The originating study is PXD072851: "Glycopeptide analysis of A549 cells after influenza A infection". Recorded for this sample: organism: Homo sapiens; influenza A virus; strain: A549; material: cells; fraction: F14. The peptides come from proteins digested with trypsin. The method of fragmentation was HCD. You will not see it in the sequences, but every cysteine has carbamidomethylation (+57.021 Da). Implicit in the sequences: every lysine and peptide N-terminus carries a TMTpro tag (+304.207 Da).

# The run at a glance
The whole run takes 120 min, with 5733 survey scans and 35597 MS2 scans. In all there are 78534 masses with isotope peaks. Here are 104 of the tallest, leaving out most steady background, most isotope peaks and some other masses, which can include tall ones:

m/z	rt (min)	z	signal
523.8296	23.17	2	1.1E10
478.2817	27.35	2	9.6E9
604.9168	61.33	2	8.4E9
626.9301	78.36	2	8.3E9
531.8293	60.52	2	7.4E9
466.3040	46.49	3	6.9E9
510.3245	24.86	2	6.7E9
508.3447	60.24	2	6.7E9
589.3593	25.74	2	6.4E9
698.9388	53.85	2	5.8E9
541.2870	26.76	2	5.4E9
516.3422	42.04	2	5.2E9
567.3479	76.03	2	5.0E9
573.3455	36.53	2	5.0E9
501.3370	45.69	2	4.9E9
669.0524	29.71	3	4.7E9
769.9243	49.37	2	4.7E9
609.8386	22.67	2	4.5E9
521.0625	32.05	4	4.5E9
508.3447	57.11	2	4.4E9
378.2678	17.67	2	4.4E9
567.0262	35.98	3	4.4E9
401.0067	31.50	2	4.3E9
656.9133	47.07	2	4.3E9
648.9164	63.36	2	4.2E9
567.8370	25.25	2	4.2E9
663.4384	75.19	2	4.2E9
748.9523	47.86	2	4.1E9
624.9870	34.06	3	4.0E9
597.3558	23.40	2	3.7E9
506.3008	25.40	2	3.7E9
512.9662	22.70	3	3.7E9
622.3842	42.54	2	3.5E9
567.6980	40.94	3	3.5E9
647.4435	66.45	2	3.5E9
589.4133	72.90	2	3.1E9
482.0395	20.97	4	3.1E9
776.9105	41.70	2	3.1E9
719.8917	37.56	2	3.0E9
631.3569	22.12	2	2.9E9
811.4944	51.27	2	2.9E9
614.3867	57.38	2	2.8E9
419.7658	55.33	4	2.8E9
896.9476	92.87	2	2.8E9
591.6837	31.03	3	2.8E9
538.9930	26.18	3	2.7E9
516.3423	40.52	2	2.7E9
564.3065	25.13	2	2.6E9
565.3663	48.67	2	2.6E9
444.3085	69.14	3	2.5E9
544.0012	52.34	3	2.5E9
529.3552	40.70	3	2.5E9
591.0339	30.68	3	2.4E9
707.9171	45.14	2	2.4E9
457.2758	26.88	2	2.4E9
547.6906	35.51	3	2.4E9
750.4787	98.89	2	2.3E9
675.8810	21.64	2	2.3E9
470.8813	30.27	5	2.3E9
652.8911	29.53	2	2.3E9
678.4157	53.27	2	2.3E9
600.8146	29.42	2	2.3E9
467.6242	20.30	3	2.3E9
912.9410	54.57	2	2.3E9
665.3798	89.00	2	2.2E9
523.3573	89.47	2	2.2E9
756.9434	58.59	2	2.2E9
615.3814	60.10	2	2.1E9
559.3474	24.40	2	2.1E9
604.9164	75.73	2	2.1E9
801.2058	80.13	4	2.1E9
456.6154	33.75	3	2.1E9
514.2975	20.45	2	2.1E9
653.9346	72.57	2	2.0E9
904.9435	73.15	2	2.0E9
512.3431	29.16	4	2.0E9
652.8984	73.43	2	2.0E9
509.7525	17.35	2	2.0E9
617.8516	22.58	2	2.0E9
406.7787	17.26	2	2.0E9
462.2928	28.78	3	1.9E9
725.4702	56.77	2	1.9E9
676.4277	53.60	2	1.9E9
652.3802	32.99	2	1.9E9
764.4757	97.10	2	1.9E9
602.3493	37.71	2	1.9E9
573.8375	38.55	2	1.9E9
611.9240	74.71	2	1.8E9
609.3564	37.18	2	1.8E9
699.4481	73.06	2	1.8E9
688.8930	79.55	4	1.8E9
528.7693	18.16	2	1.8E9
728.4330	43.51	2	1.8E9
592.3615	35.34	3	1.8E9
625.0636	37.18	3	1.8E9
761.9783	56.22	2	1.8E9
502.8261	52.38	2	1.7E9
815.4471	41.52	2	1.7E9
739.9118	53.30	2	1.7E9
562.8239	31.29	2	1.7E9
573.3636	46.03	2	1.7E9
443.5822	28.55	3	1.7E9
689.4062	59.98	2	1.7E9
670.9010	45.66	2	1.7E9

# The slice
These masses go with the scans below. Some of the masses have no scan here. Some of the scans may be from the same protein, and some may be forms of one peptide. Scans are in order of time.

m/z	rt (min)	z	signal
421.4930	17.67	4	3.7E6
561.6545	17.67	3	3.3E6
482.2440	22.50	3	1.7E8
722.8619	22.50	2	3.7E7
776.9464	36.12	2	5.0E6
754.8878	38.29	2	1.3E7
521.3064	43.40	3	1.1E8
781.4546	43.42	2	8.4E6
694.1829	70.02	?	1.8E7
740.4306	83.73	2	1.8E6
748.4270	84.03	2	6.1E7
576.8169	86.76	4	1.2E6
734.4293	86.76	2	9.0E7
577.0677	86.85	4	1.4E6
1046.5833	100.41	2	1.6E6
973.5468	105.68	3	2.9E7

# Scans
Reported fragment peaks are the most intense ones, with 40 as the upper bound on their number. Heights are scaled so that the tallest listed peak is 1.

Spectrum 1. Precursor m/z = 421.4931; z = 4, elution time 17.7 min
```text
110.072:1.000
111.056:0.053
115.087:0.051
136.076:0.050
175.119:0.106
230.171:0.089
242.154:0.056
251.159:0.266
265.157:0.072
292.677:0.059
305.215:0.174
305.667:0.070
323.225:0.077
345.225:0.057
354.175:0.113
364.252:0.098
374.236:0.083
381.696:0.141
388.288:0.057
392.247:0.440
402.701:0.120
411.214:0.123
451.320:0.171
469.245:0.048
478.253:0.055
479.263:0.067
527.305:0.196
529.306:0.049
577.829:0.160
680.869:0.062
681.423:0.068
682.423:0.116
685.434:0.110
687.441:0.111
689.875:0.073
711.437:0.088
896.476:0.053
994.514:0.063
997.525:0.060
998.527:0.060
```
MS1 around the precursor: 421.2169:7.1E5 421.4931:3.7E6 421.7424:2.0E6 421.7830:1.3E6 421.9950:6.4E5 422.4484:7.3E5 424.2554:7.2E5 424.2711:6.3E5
Peptide: SHTGERPYK - 99%
Protein: BCL11 transcription factor A (BCL11A, Q9H165) (or a close relative)
Peak labels:
110.072 → immonium H
136.076 → immonium Y
265.157 → b2^2
305.215 → cleaved tag
364.252 → a1
392.247 → b1
451.320 → y1
478.253 → b6-NH3^2
527.305 → y6^2
529.306 → b2
577.829 → y7^2
711.437 → y3

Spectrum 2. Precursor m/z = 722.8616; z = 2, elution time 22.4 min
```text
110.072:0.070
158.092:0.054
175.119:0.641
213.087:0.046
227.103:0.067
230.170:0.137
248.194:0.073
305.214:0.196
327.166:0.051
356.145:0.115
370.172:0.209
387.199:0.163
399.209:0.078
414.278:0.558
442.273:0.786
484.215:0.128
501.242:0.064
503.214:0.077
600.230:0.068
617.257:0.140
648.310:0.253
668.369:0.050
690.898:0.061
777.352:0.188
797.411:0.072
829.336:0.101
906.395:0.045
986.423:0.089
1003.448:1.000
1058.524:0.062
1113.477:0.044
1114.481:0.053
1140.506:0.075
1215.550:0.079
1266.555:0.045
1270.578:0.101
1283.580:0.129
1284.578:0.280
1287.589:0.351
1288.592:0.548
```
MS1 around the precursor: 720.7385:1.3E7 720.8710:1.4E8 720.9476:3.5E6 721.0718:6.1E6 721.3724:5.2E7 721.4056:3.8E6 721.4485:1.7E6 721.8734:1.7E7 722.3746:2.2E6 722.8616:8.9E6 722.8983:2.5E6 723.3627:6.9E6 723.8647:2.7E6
Peptide: HPEEFNPDR - 99%
Protein: Cytochrome P450 2S1 (CYP2S1, Q96SQ9)
Peak labels:
110.072 → immonium H
158.092 → y1-NH3
175.119 → y1
213.087 → internal PD
227.103 → internal PE
305.214 → cleaved tag
356.145 → internal PEE
370.172 → y3-NH3
387.199 → y3
399.209 → b4^2
414.278 → a1
442.273 → b1
484.215 → y4-NH3
501.242 → y4
503.214 → internal PEEF
617.257 → internal PEEFN
648.310 → y5
668.369 → b3
777.352 → y6
797.411 → b4
906.395 → y7
986.423 → y8-NH3
1003.448 → y8
1058.524 → b6

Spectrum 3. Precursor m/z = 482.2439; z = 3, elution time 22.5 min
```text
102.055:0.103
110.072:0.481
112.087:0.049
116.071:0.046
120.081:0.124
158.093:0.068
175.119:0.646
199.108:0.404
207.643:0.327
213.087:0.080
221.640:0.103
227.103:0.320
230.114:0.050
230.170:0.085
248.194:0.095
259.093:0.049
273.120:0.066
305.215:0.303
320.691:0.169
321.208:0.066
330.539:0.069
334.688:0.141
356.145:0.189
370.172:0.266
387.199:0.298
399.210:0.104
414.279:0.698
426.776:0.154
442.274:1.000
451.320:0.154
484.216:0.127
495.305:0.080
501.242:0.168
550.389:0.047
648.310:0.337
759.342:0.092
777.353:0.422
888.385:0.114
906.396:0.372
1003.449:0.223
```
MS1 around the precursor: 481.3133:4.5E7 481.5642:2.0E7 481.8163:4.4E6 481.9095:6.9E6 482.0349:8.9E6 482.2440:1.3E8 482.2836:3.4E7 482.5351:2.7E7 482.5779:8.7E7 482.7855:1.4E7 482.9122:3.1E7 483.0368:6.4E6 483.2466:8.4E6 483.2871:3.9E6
Same neutral mass as scan 2, in a different charge state and at about the same time. Recurring here: that scan's b4^2, y1, y3, y4, y5, y6, y7 and y8.
Peptide: HPEEFNPDR - 99%
Protein: Cytochrome P450 2S1 (CYP2S1, Q96SQ9)
Peak labels:
102.055 → immonium E
110.072 → immonium H
112.087 → immonium R-NH3
120.081 → immonium F
158.093 → y1-NH3
175.119 → y1
199.108 → internal PE-CO
213.087 → internal PD
221.640 → b1^2
227.103 → internal PE
259.093 → internal EE
273.120 → y2-NH3
305.215 → cleaved tag
334.688 → b3^2
356.145 → internal PEE
370.172 → y3-NH3
387.199 → y3
399.210 → b4^2
414.279 → a1
442.274 → b1
484.216 → y4-NH3
501.242 → y4
648.310 → y5
759.342 → y6-H2O
777.353 → y6
888.385 → y7-H2O
906.396 → y7
1003.449 → y8

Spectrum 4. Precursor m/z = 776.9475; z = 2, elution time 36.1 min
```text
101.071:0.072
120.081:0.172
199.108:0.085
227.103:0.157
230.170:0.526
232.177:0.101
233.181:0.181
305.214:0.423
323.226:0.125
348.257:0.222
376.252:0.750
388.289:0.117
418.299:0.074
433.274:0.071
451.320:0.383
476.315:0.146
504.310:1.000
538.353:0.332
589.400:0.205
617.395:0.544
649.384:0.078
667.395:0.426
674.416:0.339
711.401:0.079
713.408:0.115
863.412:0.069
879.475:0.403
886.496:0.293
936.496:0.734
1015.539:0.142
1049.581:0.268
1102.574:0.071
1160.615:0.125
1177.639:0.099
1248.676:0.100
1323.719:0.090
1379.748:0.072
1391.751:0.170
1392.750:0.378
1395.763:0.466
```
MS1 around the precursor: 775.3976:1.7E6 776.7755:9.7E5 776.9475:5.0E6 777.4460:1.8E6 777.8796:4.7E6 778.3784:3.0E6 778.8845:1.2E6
Peptide: AQLGPDESK - 99%
Protein: Histidine--tRNA ligase, cytoplasmic (HARS1, P12081)
Peak labels:
101.071 → immonium Q
305.214 → cleaved tag
348.257 → a1
376.252 → b1
451.320 → y1
476.315 → a2
504.310 → b2
538.353 → y2
589.400 → a3
617.395 → b3
649.384 → y3-H2O
667.395 → y3
674.416 → b4
879.475 → y5
886.496 → b6
936.496 → y6
1015.539 → b7
1049.581 → y7
1102.574 → b8
1160.615 → y8-NH3
1177.639 → y8

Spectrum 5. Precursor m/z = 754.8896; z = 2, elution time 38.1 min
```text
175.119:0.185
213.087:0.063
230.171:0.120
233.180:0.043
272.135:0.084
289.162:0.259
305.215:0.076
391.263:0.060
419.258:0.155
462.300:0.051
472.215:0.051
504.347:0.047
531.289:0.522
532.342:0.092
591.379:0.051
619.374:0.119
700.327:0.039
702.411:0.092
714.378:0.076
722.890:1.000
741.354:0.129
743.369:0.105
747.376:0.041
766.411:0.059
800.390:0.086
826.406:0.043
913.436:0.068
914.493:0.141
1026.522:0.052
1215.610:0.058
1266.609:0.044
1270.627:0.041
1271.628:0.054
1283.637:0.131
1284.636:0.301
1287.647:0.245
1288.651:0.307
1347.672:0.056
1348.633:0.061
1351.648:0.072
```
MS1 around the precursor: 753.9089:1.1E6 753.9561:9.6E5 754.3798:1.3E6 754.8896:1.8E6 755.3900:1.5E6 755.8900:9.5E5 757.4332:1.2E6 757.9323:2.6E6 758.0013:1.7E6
Peptide: NLSM(+15.99)PDLENR - 99%
Protein: Beta-2-syntrophin (SNTB2, Q13425)
Peak labels:
175.119 → y1
272.135 → y2-NH3
289.162 → y2
305.215 → cleaved tag
391.263 → a1
419.258 → b1
504.347 → a2
531.289 → y4
532.342 → b2
591.379 → a3
619.374 → b3
702.411 → b4-CH4SO
722.890 → p-CH4SO^2
743.369 → y6
766.411 → b4
826.406 → y7-CH4SO
913.436 → y8-CH4SO
914.493 → b6-CH4SO
1026.522 → y9-CH4SO

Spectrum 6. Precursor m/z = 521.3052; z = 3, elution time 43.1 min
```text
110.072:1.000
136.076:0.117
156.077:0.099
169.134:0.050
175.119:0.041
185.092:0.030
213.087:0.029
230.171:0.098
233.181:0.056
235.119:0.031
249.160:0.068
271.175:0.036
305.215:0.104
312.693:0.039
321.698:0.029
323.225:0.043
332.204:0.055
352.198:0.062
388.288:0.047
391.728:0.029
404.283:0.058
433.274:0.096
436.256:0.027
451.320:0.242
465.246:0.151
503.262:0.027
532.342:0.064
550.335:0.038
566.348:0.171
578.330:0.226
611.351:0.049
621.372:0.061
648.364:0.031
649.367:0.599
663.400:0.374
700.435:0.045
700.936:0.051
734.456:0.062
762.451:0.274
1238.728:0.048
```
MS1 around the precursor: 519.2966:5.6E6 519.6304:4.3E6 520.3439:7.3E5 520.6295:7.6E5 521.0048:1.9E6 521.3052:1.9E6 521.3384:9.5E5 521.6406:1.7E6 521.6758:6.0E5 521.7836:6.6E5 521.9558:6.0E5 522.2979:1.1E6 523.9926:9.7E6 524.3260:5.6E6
Peptide: CLAIHPDK - 99%
Protein: Echinoderm microtubule-associated protein-like 4 (EML4, Q9HC35)
Peak labels:
110.072 → immonium H
185.092 → internal PD-CO
213.087 → internal PD
235.119 → internal HP
305.215 → cleaved tag
332.204 → y3^2
391.728 → y4-H2O^2
451.320 → y1
465.246 → b1
550.335 → a2
566.348 → y2
578.330 → b2
621.372 → a3
649.367 → b3
663.400 → y3
734.456 → a4
762.451 → b4

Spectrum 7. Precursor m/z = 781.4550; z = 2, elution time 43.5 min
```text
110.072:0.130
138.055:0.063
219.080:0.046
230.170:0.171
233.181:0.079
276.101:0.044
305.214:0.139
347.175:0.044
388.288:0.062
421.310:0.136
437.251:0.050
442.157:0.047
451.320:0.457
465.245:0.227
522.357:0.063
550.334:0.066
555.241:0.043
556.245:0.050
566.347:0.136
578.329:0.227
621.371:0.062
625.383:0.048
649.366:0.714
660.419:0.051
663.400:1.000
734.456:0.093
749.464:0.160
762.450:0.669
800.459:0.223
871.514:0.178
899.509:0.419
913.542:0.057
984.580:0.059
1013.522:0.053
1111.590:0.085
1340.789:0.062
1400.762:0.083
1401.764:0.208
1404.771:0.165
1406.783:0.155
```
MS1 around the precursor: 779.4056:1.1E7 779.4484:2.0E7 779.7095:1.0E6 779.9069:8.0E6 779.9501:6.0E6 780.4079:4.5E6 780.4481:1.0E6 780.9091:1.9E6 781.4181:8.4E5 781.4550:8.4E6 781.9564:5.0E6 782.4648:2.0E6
The same neutral mass as scan 6, at another charge and at about the same time. Shared peaks include that scan's b1, b2, b3, b4, y1, y2 and y3.
Peptide: CLAIHPDK - 99%
Protein: Echinoderm microtubule-associated protein-like 4 (EML4, Q9HC35)
Peak labels:
110.072 → immonium H
305.214 → cleaved tag
437.251 → a1
451.320 → y1
465.245 → b1
550.334 → a2
566.347 → y2
578.329 → b2
621.371 → a3
649.366 → b3
663.400 → y3
734.456 → a4
762.450 → b4
800.459 → y4
871.514 → a5
899.509 → b5
913.542 → y5
984.580 → y6
1111.590 → b7

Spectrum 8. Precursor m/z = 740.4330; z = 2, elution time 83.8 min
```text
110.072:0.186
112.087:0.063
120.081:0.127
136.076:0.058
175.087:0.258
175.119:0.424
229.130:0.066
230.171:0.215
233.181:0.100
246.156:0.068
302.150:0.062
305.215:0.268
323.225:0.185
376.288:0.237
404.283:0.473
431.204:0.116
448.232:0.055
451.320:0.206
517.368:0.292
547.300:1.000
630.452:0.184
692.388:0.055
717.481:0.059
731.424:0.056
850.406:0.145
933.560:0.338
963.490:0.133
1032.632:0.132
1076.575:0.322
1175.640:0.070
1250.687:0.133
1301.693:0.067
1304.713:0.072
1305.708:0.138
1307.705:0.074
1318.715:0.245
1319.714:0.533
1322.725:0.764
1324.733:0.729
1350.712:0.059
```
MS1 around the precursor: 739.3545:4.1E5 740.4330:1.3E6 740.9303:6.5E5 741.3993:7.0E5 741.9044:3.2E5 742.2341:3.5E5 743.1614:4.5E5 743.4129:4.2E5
Peptide: VLISTDVW(+15.99)AR - 90%
Protein: Eukaryotic initiation factor 4A-III (EIF4A3, P38919)
Peak labels:
112.087 → immonium R-NH3
175.119 → y1
229.130 → y2-NH3
246.156 → y2
302.150 → internal VW(+15.99)
305.215 → cleaved tag
376.288 → a1
404.283 → b1
431.204 → y3-NH3
448.232 → y3
517.368 → b2
547.300 → y4
630.452 → b3
717.481 → b4
731.424 → p-H2O^2
850.406 → y7
933.560 → b6
963.490 → y8
1032.632 → b7
1076.575 → y9

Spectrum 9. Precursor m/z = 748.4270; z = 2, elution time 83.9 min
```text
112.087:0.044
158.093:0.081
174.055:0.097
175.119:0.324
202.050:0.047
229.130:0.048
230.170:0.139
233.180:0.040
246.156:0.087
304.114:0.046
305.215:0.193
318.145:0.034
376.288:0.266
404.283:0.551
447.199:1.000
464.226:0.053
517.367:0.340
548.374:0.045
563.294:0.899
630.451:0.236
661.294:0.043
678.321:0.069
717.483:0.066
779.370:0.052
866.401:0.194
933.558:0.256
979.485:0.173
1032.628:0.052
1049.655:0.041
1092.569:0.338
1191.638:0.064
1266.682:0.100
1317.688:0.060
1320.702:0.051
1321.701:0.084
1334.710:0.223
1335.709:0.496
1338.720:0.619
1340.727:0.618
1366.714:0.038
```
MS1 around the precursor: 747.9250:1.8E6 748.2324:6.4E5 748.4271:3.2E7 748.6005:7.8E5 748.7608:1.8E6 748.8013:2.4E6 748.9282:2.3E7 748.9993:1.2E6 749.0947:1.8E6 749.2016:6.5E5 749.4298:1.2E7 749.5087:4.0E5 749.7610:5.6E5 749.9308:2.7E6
Against scan 8, this peptide measures about 15.99 Da heavier. The peaks in common include that scan's b1, b2, b3, b4, b6, b7, y1 and y2. Moved by the same mass: scan 8's y3 to 464.226, y4 to 563.294, y7 to 866.401, y8 to 979.485, y9 to 1092.569.
Peptide: VLISTDVW(+31.99)AR - 90%
Protein: Eukaryotic initiation factor 4A-III (EIF4A3, P38919)
Peak labels:
112.087 → immonium R-NH3
158.093 → y1-NH3
175.119 → y1
229.130 → y2-NH3
246.156 → y2
304.114 → internal STD
305.215 → cleaved tag
318.145 → internal VW(+31.99)
376.288 → a1
404.283 → b1
447.199 → y3-NH3
464.226 → y3
517.367 → b2
563.294 → y4
630.451 → b3
661.294 → y5-NH3
678.321 → y5
717.483 → b4
779.370 → y6
866.401 → y7
933.558 → b6
979.485 → y8
1032.628 → b7
1092.569 → y9

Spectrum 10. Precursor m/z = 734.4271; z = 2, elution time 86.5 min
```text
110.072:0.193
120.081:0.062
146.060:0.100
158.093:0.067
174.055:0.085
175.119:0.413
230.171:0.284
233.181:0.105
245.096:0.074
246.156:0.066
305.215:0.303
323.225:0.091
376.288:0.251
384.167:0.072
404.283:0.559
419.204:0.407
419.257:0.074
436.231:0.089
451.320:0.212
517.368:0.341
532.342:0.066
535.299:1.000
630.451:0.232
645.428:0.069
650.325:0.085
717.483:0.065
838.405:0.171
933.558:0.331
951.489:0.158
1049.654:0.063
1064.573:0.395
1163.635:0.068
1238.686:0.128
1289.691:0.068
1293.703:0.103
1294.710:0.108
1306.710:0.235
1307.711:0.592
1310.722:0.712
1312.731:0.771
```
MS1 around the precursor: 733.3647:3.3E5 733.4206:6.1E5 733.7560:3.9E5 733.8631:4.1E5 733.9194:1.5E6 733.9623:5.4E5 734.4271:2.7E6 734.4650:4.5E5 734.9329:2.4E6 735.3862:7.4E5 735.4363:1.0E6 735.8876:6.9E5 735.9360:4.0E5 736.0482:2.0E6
Compared with scan 8, this peptide measures about 12.01 Da lighter. Recurring here: scan 8's b1, b2, b3, b4, b6, y1 and y2. Shifted by that mass: scan 8's y3 to 436.231, y4 to 535.299, y7 to 838.405, y8 to 951.489, y9 to 1064.573.
Peptide: VLISTDVW(+3.99)AR - 90%
Protein: Eukaryotic initiation factor 4A-III (EIF4A3, P38919)
Peak labels:
158.093 → y1-NH3
175.119 → y1
246.156 → y2
305.215 → cleaved tag
376.288 → a1
404.283 → b1
419.204 → y3-NH3
436.231 → y3
517.368 → b2
535.299 → y4
630.451 → b3
650.325 → y5
717.483 → b4
838.405 → y7
933.558 → b6
951.489 → y8
1064.573 → y9

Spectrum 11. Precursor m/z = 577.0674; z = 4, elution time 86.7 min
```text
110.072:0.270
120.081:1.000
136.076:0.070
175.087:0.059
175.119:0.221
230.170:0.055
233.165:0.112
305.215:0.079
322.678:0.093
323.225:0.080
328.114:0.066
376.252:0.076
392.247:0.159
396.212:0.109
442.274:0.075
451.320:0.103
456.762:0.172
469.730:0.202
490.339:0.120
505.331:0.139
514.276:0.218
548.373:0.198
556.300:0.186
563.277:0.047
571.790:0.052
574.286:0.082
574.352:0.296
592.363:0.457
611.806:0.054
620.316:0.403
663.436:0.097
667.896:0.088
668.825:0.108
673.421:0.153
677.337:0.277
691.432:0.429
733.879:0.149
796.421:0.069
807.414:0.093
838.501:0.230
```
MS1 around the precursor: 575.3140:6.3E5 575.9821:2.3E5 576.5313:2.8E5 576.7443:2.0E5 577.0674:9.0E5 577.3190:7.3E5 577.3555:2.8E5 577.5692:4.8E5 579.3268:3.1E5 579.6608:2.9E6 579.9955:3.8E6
Peptide: SISVFINPDDVTRPHFR via the M+1 peak - 99%
Protein: Nucleotidyltransferase MB21D2 (MB21D2, Q8IYB1)
Peak labels:
110.072 → immonium H
120.081 → immonium F
175.119 → y1
305.215 → cleaved tag
328.114 → internal PDD
392.247 → b1
456.762 → y7^2
505.331 → b2
514.276 → y8^2
556.300 → y4
563.277 → y9-NH3^2
571.790 → y9^2
574.352 → b3-H2O
592.363 → b3
611.806 → y10-NH3^2
620.316 → y10^2
663.436 → a4
668.825 → y11-NH3^2
673.421 → b4-H2O
677.337 → y11^2
691.432 → b4
733.879 → y12^2
796.421 → y6-NH3
807.414 → y13^2
838.501 → b5

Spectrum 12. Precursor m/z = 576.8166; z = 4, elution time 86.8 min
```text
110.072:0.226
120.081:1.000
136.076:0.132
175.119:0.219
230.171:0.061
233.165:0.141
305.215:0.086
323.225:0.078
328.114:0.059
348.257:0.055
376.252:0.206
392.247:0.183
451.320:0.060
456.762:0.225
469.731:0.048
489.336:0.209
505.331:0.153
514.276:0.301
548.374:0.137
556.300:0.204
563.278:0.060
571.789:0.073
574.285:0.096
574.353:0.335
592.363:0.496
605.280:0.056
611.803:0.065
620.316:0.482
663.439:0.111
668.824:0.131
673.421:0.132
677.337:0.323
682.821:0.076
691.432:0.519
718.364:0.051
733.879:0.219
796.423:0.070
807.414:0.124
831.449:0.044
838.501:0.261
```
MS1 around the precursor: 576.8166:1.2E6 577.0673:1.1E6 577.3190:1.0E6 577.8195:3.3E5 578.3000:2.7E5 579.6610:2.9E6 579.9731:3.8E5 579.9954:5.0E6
Peptide: SISVFINPDDVTRPHFR - 99%
Protein: Nucleotidyltransferase MB21D2 (MB21D2, Q8IYB1)
Peak labels:
110.072 → immonium H
120.081 → immonium F
175.119 → y1
305.215 → cleaved tag
328.114 → internal PDD
392.247 → b1
456.762 → y7^2
505.331 → b2
514.276 → y8^2
556.300 → y4
563.278 → y9-NH3^2
571.789 → y9^2
574.353 → b3-H2O
592.363 → b3
611.803 → y10-NH3^2
620.316 → y10^2
663.439 → a4
668.824 → y11-NH3^2
673.421 → b4-H2O
677.337 → y11^2
691.432 → b4
733.879 → y12^2
796.423 → y6-NH3
807.414 → y13^2
838.501 → b5

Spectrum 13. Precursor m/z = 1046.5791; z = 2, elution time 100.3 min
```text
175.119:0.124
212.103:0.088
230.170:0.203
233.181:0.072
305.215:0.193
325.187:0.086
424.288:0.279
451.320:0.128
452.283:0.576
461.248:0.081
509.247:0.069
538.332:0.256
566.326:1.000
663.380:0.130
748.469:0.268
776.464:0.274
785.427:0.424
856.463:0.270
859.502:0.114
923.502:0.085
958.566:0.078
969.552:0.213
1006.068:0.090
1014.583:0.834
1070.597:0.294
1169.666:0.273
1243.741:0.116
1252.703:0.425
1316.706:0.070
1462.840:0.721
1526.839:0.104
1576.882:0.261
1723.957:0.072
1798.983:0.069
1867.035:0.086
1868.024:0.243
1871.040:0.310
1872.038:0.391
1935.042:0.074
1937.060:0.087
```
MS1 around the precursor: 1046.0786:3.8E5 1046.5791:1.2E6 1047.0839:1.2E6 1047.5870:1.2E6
Peptide: FNPIM(+15.99)VTLAPNIQTGR - 99%
Protein: TGF-beta-activated kinase 1 and MAP3K7-binding protein 2 (TAB2, Q9NYJ8)
Peak labels:
175.119 → y1
212.103 → internal NP
305.215 → cleaved tag
325.187 → internal NPI
424.288 → a1
452.283 → b1
461.248 → y4
538.332 → a2
566.326 → b2
663.380 → b3
748.469 → a4
776.464 → b4
785.427 → y7
856.463 → y8
859.502 → b5-CH4SO
923.502 → b5
958.566 → b6-CH4SO
969.552 → y9
1014.583 → p-CH4SO^2
1070.597 → y10
1169.666 → y11
1243.741 → b9-CH4SO
1252.703 → y12-CH4SO
1316.706 → y12
1462.840 → y14-CH4SO
1526.839 → y14
1576.882 → y15-CH4SO

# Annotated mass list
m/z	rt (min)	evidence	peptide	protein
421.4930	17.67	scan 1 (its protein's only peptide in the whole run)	SHTGERPYK	BCL11A (or a close relative) (rests on one peptide)
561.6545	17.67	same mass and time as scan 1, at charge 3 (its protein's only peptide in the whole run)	SHTGERPYK	BCL11A (or a close relative) (rests on one peptide)
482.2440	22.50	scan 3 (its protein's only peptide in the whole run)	HPEEFNPDR	CYP2S1 (rests on one peptide)
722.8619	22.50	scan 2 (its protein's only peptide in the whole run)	HPEEFNPDR	CYP2S1 (rests on one peptide)
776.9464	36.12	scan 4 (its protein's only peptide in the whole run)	AQLGPDESK	HARS1 (rests on one peptide)
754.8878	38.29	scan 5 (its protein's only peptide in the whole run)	NLSM(+15.99)PDLENR	SNTB2 (rests on one peptide)
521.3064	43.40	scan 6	CLAIHPDK	EML4
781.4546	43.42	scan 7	CLAIHPDK	EML4
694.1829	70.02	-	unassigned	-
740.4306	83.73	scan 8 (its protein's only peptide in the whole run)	VLISTDVW(+15.99)AR	EIF4A3 (rests on one peptide)
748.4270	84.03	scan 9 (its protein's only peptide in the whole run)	VLISTDVW(+31.99)AR	EIF4A3 (rests on one peptide)
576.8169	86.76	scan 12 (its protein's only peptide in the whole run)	SISVFINPDDVTRPHFR	MB21D2 (rests on one peptide)
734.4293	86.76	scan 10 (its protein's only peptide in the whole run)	VLISTDVW(+3.99)AR	EIF4A3 (rests on one peptide)
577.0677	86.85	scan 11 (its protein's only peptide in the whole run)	SISVFINPDDVTRPHFR via the M+1 peak	MB21D2 (rests on one peptide)
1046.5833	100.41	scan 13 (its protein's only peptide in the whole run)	FNPIM(+15.99)VTLAPNIQTGR	TAB2 (rests on one peptide)
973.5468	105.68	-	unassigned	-